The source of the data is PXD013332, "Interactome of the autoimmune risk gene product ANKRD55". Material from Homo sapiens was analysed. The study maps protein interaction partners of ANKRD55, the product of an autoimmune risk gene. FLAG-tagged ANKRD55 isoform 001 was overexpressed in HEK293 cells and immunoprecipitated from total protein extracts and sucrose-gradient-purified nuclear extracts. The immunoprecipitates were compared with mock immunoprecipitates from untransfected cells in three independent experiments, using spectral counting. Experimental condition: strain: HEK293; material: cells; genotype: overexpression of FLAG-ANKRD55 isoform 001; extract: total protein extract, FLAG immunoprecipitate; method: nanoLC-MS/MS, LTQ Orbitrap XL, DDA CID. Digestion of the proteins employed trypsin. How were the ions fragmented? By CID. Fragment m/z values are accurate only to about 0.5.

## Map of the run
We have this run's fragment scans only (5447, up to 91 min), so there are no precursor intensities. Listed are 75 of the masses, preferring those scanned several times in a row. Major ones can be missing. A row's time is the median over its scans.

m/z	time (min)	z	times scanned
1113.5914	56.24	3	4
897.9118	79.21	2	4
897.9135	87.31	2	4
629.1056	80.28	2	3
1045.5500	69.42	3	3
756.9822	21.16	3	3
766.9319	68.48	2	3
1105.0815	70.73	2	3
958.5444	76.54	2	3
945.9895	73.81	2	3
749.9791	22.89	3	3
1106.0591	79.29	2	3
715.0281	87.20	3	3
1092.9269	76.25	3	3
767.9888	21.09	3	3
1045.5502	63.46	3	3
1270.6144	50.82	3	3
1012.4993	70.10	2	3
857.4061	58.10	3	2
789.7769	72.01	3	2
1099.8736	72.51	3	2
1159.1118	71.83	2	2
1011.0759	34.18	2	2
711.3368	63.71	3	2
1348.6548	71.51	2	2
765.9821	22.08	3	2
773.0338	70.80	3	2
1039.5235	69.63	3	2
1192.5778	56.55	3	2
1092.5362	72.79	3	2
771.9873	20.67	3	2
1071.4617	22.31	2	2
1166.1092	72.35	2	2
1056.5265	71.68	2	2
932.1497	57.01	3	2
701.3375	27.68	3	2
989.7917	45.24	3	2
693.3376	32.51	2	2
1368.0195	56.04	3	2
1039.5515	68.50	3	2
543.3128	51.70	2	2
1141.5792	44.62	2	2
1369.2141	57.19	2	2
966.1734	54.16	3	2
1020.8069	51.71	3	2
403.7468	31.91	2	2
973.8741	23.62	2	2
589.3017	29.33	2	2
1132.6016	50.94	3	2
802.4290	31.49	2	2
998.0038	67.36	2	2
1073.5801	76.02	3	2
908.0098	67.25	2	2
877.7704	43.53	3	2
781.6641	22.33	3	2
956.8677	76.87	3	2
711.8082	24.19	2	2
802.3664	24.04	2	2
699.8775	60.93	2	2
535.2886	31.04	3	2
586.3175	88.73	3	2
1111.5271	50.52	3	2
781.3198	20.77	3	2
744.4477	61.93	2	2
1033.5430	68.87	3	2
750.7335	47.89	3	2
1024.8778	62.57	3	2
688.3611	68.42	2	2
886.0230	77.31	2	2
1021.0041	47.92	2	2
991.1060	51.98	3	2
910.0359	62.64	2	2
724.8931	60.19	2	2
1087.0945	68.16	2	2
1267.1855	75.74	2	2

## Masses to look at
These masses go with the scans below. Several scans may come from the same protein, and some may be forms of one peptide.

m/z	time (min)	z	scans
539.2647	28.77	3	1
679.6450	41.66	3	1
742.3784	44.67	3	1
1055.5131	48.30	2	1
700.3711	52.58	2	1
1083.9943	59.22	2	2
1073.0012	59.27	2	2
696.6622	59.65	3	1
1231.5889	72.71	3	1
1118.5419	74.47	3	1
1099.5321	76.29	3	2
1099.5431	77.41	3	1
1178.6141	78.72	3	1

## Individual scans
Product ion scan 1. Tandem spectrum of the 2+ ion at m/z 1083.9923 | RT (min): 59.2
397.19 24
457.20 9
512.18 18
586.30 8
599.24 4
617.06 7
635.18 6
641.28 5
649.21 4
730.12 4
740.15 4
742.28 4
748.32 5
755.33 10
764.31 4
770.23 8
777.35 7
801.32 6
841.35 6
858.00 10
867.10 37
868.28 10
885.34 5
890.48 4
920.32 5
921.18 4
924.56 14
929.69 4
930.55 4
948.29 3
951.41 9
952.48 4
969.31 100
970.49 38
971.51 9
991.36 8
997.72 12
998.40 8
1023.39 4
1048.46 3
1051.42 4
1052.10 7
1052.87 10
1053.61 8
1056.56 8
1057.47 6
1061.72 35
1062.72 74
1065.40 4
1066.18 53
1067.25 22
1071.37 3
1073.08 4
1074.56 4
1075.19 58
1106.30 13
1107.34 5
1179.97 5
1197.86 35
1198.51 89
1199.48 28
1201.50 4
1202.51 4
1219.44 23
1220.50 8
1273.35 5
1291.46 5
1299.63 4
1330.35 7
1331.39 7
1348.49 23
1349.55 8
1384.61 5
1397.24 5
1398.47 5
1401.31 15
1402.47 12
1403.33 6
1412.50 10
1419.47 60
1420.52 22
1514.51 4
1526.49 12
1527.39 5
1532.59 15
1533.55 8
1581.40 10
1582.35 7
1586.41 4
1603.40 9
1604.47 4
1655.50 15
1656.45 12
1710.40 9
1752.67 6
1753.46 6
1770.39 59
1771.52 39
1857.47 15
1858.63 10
Fragment assignments: nothing assigned
Top candidate: no peptide assigned

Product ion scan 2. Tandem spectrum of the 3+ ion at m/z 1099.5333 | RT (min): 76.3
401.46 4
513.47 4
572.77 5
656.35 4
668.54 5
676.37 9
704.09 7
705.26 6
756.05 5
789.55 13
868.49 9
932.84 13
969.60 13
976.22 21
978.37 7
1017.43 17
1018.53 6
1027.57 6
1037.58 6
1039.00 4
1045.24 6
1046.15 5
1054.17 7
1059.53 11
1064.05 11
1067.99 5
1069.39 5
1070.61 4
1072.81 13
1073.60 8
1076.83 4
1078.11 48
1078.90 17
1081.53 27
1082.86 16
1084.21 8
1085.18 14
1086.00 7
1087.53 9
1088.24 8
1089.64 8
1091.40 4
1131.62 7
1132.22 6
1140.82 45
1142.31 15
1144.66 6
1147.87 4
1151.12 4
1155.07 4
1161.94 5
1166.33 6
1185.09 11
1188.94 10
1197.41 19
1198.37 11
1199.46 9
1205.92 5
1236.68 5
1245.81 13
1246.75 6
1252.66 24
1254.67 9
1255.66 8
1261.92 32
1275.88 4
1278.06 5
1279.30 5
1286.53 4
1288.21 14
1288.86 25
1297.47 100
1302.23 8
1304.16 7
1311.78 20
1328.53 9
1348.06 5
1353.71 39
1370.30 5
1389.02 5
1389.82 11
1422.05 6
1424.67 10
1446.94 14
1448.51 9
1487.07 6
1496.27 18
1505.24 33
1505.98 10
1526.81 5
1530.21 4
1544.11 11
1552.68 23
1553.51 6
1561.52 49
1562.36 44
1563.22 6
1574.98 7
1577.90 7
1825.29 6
Fragment assignments:
401.46,y3
676.37,y5
789.55,y6
932.84,y15++
976.22,y16++
1017.43,b10
1018.53,b10 M+1
1082.86,y18++
1140.82,y19++
1197.41,y20++
1245.81,b23-H2O++
1252.66,y21-H2O++
1254.67,b23++
1261.92,y21++
1288.21,y22-H2O++
1297.47,y22++
1302.23,b24-H2O++
1328.53,b13-H2O
1353.71,y23++
1446.94,y25++
1448.51,b26++
1505.24,b27++
1552.68,b28-H2O++
1561.52,b28++
1577.90,y27++
Top candidate: AAFDDAIAELDTLSEESYKDSTLIM(+15.99)QLLR with a sodium ion in place of a proton (+21.982 Da); the site is not settled
Assignment confidence: highly likely
From: 14-3-3 protein epsilon (YWHAE, P62258)

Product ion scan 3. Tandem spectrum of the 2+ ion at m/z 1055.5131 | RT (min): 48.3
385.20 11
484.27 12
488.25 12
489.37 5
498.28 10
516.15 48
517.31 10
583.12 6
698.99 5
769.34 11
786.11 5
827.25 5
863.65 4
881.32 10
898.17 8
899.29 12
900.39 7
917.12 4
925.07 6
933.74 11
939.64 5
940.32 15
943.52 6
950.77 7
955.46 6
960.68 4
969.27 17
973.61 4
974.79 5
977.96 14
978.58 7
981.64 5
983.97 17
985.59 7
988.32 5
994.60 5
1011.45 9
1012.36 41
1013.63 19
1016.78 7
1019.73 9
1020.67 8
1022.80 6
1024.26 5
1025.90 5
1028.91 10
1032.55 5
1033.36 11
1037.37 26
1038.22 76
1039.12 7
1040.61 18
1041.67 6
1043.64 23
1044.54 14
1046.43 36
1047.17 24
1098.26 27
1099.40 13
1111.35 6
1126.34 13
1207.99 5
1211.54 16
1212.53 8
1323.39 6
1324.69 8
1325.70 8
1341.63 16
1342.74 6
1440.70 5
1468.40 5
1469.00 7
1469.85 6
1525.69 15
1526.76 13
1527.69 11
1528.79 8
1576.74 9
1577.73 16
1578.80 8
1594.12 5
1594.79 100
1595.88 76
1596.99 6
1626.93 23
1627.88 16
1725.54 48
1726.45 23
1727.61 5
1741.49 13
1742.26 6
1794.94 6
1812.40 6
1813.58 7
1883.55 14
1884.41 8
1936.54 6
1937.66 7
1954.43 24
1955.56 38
Fragment assignments:
484.27,y4
498.28,b5-NH3
1046.43,precursor-H2O++
1324.69,b13
1325.70,b13 M+1
1525.69,b15
1526.76,b15 M+1
1577.73,y15-H2O
1626.93,b16
1627.88,b16 M+1
Top candidate: QVTVSAESSSSM(+15.99)NSNTPLVR
Assignment confidence: highly likely
From: Fibroblast growth factor receptor 2 (FGFR2, P21802)

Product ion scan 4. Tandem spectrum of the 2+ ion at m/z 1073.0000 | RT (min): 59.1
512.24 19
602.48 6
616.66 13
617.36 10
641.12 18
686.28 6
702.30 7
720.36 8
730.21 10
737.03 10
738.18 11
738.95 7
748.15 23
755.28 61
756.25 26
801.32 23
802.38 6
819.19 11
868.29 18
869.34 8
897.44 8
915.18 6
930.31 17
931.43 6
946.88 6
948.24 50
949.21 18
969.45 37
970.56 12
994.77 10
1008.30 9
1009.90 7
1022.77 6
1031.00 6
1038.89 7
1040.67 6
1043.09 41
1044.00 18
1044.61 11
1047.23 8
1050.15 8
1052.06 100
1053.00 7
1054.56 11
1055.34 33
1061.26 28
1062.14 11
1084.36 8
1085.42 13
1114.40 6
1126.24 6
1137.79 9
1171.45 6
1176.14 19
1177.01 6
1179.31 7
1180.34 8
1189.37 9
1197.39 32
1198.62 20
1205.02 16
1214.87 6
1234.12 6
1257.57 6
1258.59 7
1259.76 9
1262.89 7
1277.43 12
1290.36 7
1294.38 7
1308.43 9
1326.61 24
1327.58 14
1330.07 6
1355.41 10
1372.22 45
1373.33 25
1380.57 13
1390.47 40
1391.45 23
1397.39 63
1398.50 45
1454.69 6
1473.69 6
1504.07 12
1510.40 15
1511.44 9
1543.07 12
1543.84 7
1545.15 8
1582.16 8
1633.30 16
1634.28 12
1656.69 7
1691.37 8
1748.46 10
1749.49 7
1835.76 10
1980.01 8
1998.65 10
Fragment assignments:
512.24,y4
641.12,y5
730.21,b7-H2O
738.18,y6-NH3
748.15,b7
755.28,y6
756.25,y6 M+1
801.32,b8-H2O
802.38,b8-H2O M+1
819.19,b8
868.29,y7
869.34,y7 M+1
930.31,b9-H2O
931.43,b9-H2O M+1
948.24,b9
949.21,b9 M+1
969.45,y8
970.56,y8 M+1
1061.26,b10
1062.14,b10 M+1
1084.36,y9
1179.31,y10-H2O
1180.34,y10-NH3
1197.39,y10
1277.43,b12
1308.43,y11-H2O
1326.61,y11
1327.58,y11 M+1
1390.47,b13
1391.45,b13 M+1
1397.39,y12
1398.50,y12 M+1
1510.40,y13
1511.44,y13 M+1
1748.46,b16
1749.49,b16 M+1
1835.76,b17
1998.65,b18
Top candidate: TAFDEAIAELDTLNEDSYK
Assignment confidence: almost certain
From: 14-3-3 protein theta (YWHAQ, P27348)

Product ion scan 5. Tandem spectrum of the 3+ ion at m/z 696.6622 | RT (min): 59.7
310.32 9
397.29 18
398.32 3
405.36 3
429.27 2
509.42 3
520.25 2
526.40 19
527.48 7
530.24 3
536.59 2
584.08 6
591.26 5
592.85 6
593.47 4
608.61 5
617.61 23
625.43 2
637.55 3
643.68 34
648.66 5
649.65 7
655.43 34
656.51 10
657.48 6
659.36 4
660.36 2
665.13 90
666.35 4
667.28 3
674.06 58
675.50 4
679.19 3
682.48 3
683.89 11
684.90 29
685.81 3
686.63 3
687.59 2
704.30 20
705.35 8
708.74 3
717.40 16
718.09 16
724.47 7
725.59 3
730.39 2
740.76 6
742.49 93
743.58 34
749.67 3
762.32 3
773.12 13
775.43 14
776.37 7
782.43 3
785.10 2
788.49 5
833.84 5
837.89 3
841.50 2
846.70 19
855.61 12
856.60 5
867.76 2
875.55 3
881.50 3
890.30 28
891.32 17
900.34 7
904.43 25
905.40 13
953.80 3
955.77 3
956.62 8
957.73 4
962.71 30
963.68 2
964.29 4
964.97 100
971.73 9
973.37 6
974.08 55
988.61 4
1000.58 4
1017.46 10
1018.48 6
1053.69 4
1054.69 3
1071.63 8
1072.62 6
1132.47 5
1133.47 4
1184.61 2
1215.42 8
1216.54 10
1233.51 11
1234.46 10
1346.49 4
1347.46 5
Against scan 2, this peptide measures about 1208.61 Da lighter. Shared peaks include that scan's b10. Moved by the same mass, divided by the ion's charge: scan 2's y19++ to 536.59 (y9++ here), y20++ to 592.85 (y10++ here), y23++ to 749.67 (y13++ here).
Fragment assignments:
310.32,y2
397.29,y3
398.32,y3 M+1
405.36,b4
520.25,b5
526.40,y4
527.48,y4 M+1
536.59,y9++
591.26,b6
592.85,y10++
617.61,b12++
655.43,y5
656.51,y5 M+1
665.13,b13-H2O++
674.06,b13++
683.89,y12-H2O++
704.30,b7
705.35,b7 M+1
717.40,b14++
742.49,y6
743.58,y6 M+1
749.67,y13++
773.12,b15-H2O++
775.43,b8
776.37,b8 M+1
785.10,y14++
846.70,b16++
855.61,y7
856.60,y7 M+1
890.30,b17++
904.43,b9
905.40,b9 M+1
956.62,y8
957.73,y8 M+1
962.71,b18-H2O++
971.73,b18++
1017.46,b10
1018.48,b10 M+1
1071.63,y9
1072.62,y9 M+1
1132.47,b11
1133.47,b11 M+1
1184.61,y10
1233.51,b12
1234.46,b12 M+1
Top candidate: AAFDDAIAELDTLSEESYK
Assignment confidence: almost certain
From: 14-3-3 protein epsilon (YWHAE, P62258)

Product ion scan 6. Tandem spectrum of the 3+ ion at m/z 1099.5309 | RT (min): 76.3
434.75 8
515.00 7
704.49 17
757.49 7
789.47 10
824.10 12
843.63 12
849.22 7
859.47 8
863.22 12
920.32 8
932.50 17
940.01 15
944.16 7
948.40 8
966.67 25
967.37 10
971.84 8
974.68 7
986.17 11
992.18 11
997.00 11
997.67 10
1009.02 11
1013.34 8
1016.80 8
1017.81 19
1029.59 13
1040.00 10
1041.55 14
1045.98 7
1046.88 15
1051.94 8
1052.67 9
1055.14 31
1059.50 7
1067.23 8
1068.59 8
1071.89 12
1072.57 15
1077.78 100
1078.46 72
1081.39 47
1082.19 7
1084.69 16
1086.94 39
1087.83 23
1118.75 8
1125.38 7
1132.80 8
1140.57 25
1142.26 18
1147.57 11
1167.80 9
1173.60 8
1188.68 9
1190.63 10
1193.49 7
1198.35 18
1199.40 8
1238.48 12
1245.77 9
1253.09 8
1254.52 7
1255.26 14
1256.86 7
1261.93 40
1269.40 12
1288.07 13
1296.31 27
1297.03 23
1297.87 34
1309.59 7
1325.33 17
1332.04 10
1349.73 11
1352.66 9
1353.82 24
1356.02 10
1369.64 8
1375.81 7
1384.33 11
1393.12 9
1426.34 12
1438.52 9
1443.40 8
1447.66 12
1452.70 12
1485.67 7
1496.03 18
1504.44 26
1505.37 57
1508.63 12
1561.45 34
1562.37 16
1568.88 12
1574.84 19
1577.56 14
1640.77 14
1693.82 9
Same precursor as scan 2 and at about the same time. A modification may sit on another residue here, which would move the fragments between the two sites. Shared peaks include scan 2's b27++, b28++, y6, y15++, y19++, y21++, y22++ and y23++.
Fragment assignments:
704.49,b7
757.49,b8-H2O
789.47,y6
932.50,y15++
1072.57,y9-H2O
1140.57,y19++
1147.57,b21++
1198.35,b22++
1245.77,b23-H2O++
1254.52,b23++
1261.93,y21++
1297.03,y22++
1353.82,y23++
1375.81,b25-H2O++
1504.44,y26++
1505.37,b27++
1561.45,b28++
Top candidate: AAFDDAIAELDTLSEESYKDSTLIM(+15.99)QLLR + a sodium ion in place of a proton (+21.982 Da) (site open)
Assignment confidence: highly likely
From: 14-3-3 protein epsilon (YWHAE, P62258)

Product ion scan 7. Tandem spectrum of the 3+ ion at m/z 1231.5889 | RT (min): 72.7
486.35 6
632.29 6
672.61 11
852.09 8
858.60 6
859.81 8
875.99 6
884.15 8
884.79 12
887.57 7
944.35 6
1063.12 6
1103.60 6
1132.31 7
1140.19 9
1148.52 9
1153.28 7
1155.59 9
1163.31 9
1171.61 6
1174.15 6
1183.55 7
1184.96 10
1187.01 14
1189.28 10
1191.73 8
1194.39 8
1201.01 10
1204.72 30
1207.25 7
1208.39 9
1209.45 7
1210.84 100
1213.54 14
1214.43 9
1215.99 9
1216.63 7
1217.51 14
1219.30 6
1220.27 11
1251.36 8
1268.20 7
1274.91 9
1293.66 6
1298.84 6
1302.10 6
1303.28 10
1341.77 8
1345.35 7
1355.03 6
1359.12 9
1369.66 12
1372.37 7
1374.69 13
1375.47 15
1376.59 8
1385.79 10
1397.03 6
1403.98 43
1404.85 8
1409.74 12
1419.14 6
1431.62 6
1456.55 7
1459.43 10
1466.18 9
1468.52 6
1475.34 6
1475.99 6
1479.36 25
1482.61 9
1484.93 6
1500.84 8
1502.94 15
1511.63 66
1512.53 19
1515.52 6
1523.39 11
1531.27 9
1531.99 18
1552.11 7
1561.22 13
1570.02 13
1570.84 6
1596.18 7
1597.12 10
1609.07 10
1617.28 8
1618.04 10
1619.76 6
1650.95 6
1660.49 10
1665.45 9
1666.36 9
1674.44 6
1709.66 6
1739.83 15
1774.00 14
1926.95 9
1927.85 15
Fragment assignments:
486.35,y4-NH3
632.29,y5
884.15,y14++
887.57,b8
944.35,b9
1103.60,y9-NH3
1140.19,b29+++
1163.31,b20++
1187.01,y19++
1204.72,b21-H2O++
1213.54,b21++
1251.36,y20++
1375.47,y22++
1403.98,y23++
1468.52,b13
1482.61,y12
1511.63,y25++
1531.27,b26++
1561.22,y26++
1617.28,y27++
1619.76,y13
1774.00,b30++
1926.95,b17
Top candidate: SKEDLVSQGFTEFTIEDFHNTFM(+15.99)DLIEQVEK
Assignment confidence: almost certain
From: Ubiquitin thioesterase OTUB1 (OTUB1, Q96FW1)

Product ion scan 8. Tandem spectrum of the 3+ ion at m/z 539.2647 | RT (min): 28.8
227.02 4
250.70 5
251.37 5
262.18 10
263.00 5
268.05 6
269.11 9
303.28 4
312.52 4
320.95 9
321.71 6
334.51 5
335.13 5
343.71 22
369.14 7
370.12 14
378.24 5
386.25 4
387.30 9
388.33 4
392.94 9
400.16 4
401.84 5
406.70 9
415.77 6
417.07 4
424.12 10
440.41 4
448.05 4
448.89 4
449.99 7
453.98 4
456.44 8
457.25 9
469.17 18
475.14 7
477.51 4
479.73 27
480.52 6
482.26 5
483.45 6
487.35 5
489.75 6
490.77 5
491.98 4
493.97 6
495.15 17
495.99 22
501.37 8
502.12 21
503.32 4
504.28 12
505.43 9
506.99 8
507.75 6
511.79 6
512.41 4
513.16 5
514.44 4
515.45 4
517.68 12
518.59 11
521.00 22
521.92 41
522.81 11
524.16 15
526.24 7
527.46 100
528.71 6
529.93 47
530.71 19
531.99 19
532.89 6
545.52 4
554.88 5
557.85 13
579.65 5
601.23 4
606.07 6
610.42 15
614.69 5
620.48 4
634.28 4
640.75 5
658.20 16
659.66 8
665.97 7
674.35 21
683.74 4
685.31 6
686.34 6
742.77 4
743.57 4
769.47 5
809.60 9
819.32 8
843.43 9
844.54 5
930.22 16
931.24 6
Fragment assignments:
269.11,y2
343.71,b6++
370.12,b3-H2O
387.30,b7++
406.70,b8-H2O++
479.73,b9++
502.12,b4
557.85,y10++
610.42,b11++
658.20,y5
674.35,b12++ or y12-H2O++
686.34,b6
843.43,y7
844.54,y7 M+1
930.22,y8
931.24,y8 M+1
Top candidate: HLHNPSSGQNFQHL
Assignment confidence: almost certain
From: Ankyrin repeat domain-containing protein 55 (ANKRD55, Q3KP44)

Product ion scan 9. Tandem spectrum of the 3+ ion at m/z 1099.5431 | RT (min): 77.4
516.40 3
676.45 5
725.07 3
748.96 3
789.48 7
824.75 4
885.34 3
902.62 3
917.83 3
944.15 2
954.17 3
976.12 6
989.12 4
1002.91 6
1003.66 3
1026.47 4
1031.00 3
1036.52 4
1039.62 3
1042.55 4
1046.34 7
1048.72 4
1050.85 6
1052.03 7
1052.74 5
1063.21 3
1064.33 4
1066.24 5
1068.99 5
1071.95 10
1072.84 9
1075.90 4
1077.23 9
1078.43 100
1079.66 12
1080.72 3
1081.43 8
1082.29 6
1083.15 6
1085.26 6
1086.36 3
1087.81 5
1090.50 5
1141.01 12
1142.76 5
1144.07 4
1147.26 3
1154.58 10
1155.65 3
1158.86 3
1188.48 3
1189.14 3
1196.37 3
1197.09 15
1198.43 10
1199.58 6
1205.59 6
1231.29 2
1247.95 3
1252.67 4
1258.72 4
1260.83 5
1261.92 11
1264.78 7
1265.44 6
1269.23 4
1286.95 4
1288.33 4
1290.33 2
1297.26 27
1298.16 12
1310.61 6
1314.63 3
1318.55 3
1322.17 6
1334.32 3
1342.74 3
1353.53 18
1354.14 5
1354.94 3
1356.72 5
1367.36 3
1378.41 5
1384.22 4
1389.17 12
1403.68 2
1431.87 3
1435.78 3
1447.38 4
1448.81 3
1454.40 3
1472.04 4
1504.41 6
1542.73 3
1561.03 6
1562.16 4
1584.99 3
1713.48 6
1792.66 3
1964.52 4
The same precursor as scan 2. A modification may sit on another residue here, which would move the fragments between the two sites. Recurring here: that scan's b26++, y5, y6, y19++, y20++, y21++, y22++ and y23++.
Fragment assignments:
676.45,y5
789.48,y6
902.62,y7
1071.95,y18++
1090.50,y9
1141.01,y19++
1154.58,b11
1155.65,b11 M+1
1197.09,y20++
1198.43,b22++
1205.59,y10
1261.92,y21++
1297.26,y22++
1353.53,y23++
1389.17,y24++
1448.81,b26++
1504.41,y26++
Top candidate: AAFDDAIAELDTLSEESYKDSTLIM(+15.99)QLLR + a sodium ion in place of a proton (+21.982 Da) (site open)
Assignment confidence: highly likely
From: 14-3-3 protein epsilon (YWHAE, P62258)

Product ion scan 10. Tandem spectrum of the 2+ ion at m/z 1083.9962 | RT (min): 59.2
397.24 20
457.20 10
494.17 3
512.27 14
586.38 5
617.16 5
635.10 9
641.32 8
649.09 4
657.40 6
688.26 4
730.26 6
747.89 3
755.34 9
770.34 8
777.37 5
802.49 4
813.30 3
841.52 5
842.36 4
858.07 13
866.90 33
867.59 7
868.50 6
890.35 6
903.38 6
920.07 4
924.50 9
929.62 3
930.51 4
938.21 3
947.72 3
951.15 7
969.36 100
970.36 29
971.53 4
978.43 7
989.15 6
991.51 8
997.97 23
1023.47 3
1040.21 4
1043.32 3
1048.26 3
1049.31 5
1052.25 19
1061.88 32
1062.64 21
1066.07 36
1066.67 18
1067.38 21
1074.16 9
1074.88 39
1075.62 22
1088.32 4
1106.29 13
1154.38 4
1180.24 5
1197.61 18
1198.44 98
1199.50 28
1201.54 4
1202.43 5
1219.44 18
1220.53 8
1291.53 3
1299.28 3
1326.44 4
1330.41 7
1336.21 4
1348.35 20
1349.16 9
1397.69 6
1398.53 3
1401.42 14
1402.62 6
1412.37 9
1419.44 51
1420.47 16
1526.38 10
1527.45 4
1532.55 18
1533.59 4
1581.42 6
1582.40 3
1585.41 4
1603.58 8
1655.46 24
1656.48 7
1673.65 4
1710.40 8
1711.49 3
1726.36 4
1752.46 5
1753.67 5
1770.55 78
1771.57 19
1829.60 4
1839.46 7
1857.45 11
Compared with scan 4, this peptide measures about 21.99 Da heavier. Shared peaks include scan 4's y4, y5, y6, y8, y10, y11 and y12. Moved by the same mass: scan 4's b7 to 770.34, b13 to 1412.37, b16 to 1770.55.
Fragment assignments:
397.24,y3
457.20,b4
494.17,y4-H2O
512.27,y4
641.32,y5
755.34,y6
770.34,b7
813.30,a8
924.50,y16++
969.36,y8
997.97,y17++
1067.38,y9-NH3
1074.88,precursor-H2O++
1197.61,y10
1198.44,b11
1199.50,b11 M+1
1326.44,y11
1397.69,y12
1398.53,y12 M+1
1412.37,b13
1655.46,b15
1656.48,b15 M+1
1770.55,b16
1771.57,b16 M+1
Top candidate: TAFDEAIAELDTLNEDSYK, carrying a sodium ion in place of a proton (+21.982 Da) at an undetermined site
Assignment confidence: highly likely
From: 14-3-3 protein theta (YWHAQ, P27348)

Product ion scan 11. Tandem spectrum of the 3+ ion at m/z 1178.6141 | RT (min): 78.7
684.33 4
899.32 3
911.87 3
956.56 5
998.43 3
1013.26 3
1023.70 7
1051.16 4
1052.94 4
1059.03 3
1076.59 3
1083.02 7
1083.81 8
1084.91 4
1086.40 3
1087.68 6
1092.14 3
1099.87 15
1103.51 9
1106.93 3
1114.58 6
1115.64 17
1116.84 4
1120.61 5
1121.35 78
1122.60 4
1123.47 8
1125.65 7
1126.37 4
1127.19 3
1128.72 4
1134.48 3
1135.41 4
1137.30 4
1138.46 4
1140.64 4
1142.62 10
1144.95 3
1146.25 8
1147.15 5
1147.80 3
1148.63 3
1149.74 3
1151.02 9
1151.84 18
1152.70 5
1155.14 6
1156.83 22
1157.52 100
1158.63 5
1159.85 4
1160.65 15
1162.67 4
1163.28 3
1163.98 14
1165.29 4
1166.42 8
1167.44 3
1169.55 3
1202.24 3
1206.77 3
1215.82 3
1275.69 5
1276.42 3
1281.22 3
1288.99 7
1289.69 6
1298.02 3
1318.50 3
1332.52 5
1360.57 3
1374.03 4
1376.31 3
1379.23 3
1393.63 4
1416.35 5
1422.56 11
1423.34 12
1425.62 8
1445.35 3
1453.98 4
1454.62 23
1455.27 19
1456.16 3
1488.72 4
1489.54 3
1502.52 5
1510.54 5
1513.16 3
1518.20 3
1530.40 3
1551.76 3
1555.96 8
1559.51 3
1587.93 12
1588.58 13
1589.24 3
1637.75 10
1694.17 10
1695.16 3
Fragment assignments: nothing assigned
Top candidate: no reliable match

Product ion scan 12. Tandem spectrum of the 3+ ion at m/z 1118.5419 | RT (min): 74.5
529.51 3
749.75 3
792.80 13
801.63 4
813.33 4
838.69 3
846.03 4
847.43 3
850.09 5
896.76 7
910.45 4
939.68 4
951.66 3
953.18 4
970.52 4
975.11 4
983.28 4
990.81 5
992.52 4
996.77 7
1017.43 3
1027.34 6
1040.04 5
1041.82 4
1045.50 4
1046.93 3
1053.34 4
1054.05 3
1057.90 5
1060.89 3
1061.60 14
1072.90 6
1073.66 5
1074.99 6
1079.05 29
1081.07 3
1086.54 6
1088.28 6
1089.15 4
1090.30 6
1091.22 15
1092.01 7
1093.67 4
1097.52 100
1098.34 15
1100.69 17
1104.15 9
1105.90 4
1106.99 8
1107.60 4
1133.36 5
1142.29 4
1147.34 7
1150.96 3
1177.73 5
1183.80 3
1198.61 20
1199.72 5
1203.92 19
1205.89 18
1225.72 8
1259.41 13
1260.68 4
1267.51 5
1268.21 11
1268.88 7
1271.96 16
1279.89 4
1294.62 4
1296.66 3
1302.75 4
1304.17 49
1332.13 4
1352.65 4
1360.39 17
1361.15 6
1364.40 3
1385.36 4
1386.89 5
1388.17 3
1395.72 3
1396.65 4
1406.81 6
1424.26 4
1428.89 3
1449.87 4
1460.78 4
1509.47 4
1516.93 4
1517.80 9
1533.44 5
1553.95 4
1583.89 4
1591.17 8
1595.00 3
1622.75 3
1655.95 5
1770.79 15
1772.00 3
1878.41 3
Compared with scan 10, the neutral mass is about 1186.63 Da heavier. The peaks in common include that scan's b11, b15 and b16. Shifted by that mass, divided by the ion's charge: scan 10's y3 to 1583.89 (y13 here), y16++ to 1517.80 (y26++ here), y17++ to 1591.17 (y27++ here).
Fragment assignments:
529.51,y4
792.80,y13++
850.09,y14++
1061.60,b10
1079.05,y18++ or y28-H2O+++
1147.34,y19++
1198.61,b11
1199.72,b11 M+1
1203.92,y20++
1205.89,y10
1259.41,y21-H2O++
1268.21,y21++
1360.39,y23++
1517.80,y26++
1583.89,y13
1591.17,y27++
1655.95,b15
1770.79,b16
Top candidate: TAFDEAIAELDTLNEDSYKDSTLIM(+15.99)QLLR and a sodium ion in place of a proton (+21.982 Da), position not fixed by the fragments
Assignment confidence: highly likely
From: 14-3-3 protein theta (YWHAQ, P27348)

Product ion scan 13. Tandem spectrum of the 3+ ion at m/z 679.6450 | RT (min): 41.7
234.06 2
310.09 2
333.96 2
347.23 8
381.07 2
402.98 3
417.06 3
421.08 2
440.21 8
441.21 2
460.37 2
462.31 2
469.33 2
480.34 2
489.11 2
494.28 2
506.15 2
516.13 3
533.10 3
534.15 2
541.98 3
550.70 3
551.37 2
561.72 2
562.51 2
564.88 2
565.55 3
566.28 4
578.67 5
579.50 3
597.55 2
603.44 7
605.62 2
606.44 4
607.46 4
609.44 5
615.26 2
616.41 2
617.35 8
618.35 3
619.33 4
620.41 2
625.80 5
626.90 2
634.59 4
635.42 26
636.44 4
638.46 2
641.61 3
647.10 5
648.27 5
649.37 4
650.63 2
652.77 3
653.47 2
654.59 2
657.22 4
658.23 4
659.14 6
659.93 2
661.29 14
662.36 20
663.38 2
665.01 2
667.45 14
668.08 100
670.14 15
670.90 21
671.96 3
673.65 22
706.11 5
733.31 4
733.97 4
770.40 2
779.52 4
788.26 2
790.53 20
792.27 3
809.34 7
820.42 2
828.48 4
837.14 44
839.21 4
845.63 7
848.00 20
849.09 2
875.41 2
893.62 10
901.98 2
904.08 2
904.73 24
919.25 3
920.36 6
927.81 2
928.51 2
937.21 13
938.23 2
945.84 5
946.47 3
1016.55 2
Fragment assignments: nothing assigned
Top candidate: unknown

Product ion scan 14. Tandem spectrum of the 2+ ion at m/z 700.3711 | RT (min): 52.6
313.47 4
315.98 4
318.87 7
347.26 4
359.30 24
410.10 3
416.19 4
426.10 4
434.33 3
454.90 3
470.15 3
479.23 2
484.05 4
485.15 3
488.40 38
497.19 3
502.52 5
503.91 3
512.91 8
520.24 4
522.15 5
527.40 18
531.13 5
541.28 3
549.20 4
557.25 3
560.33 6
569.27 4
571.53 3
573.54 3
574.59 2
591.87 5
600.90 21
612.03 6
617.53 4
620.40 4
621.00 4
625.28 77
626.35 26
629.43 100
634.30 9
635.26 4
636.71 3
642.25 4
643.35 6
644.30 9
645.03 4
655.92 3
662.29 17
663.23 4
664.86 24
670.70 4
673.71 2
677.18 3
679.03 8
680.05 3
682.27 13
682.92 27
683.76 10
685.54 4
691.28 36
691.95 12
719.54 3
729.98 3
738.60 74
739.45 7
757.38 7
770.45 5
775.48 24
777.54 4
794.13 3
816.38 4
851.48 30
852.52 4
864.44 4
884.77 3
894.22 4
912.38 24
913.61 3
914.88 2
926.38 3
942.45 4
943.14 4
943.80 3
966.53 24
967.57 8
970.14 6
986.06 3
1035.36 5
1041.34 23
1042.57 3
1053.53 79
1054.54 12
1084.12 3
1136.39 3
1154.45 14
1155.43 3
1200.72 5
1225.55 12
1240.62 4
Fragment assignments:
347.26,b4
359.30,y3
416.19,b5-H2O
488.40,y4
527.40,y9++
531.13,b6-H2O
549.20,b6
600.90,y10++
625.28,y5
626.35,y5 M+1
629.43,y11++
634.30,a7
644.30,b7-H2O
662.29,b7
663.23,b7 M+1
664.86,y12++
691.28,precursor-H2O++
738.60,y6
739.45,y6 M+1
757.38,b8-H2O
775.48,b8
851.48,y7
852.52,y7 M+1
912.38,b9
966.53,y8
967.57,y8 M+1
1041.34,b10
1053.53,y9
1054.54,y9 M+1
1154.45,b11
1155.43,b11 M+1
1225.55,b12
1240.62,y11-NH3
Top candidate: AAGFSDIIHELAR
Assignment confidence: almost certain
From: Ankyrin repeat domain-containing protein 55 (ANKRD55, Q3KP44)

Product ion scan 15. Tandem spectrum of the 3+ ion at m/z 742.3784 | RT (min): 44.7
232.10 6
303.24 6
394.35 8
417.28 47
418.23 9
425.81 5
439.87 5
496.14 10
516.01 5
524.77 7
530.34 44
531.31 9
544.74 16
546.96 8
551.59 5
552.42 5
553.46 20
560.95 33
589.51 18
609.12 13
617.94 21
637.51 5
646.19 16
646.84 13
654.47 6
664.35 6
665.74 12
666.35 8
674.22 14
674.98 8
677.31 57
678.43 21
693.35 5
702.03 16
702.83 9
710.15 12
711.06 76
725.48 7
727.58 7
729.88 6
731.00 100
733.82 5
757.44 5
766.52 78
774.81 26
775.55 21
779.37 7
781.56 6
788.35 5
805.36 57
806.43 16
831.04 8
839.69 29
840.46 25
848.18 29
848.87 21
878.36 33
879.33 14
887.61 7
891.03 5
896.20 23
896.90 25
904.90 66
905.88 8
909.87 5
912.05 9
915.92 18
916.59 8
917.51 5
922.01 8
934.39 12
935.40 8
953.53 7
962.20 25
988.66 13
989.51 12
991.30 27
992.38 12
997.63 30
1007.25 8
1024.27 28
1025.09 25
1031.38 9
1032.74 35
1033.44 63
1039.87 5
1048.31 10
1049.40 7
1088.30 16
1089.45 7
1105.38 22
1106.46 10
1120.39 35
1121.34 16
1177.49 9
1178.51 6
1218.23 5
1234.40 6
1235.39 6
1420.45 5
Fragment assignments:
303.24,y3
417.28,b4
418.23,b4 M+1
637.51,b12-H2O++
646.19,b12++
904.90,y18++
916.59,y10-H2O
934.39,y10
935.40,y10 M+1
962.20,b19++
1007.25,y20++
Top candidate: VIM(+15.99)GEEVEPVGLMTGSGVVGVK with a sodium ion in place of a proton (+21.982 Da) (unlocalised)
Assignment confidence: about even
From: Multifunctional protein CAD (CAD, P27708), if the peptide is right

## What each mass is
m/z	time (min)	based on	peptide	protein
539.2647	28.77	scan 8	HLHNPSSGQNFQHL	ANKRD55
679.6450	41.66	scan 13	unassigned	-
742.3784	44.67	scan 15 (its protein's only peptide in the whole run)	VIM(+15.99)GEEVEPVGLMTGSGVVGVK with a sodium ion in place of a proton (+21.982 Da); the site is not settled (only a guess)	CAD, if the peptide is right (rests on one peptide)
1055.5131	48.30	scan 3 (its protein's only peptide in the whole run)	QVTVSAESSSSM(+15.99)NSNTPLVR	FGFR2 (rests on one peptide)
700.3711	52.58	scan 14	AAGFSDIIHELAR	ANKRD55
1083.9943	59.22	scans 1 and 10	TAFDEAIAELDTLNEDSYK, carrying a sodium ion in place of a proton (+21.982 Da) at an undetermined site	YWHAQ
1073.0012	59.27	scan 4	TAFDEAIAELDTLNEDSYK	YWHAQ
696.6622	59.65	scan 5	AAFDDAIAELDTLSEESYK	YWHAE
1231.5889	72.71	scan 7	SKEDLVSQGFTEFTIEDFHNTFM(+15.99)DLIEQVEK	OTUB1
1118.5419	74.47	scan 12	TAFDEAIAELDTLNEDSYKDSTLIM(+15.99)QLLR, carrying a sodium ion in place of a proton (+21.982 Da) at an undetermined site	YWHAQ
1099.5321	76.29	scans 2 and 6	AAFDDAIAELDTLSEESYKDSTLIM(+15.99)QLLR plus a sodium ion in place of a proton (+21.982 Da), site not determined	YWHAE
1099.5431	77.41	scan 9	AAFDDAIAELDTLSEESYKDSTLIM(+15.99)QLLR + a sodium ion in place of a proton (+21.982 Da) (site open)	YWHAE
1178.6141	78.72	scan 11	unassigned	-

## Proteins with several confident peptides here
- Scans 2, 5, 6 and 9: 2 peptides of 14-3-3 protein epsilon (YWHAE, P62258). These scans cover residues 197-225 of its 255 residues.
- Scans 4, 10 and 12: 2 peptides of 14-3-3 protein theta (YWHAQ, P27348). These scans cover residues 194-222 of its 245 residues.
- Scans 8 and 14: 2 peptides of Ankyrin repeat domain-containing protein 55 (ANKRD55, Q3KP44). These scans cover residues 240-252 and 537-550 of its 614 residues.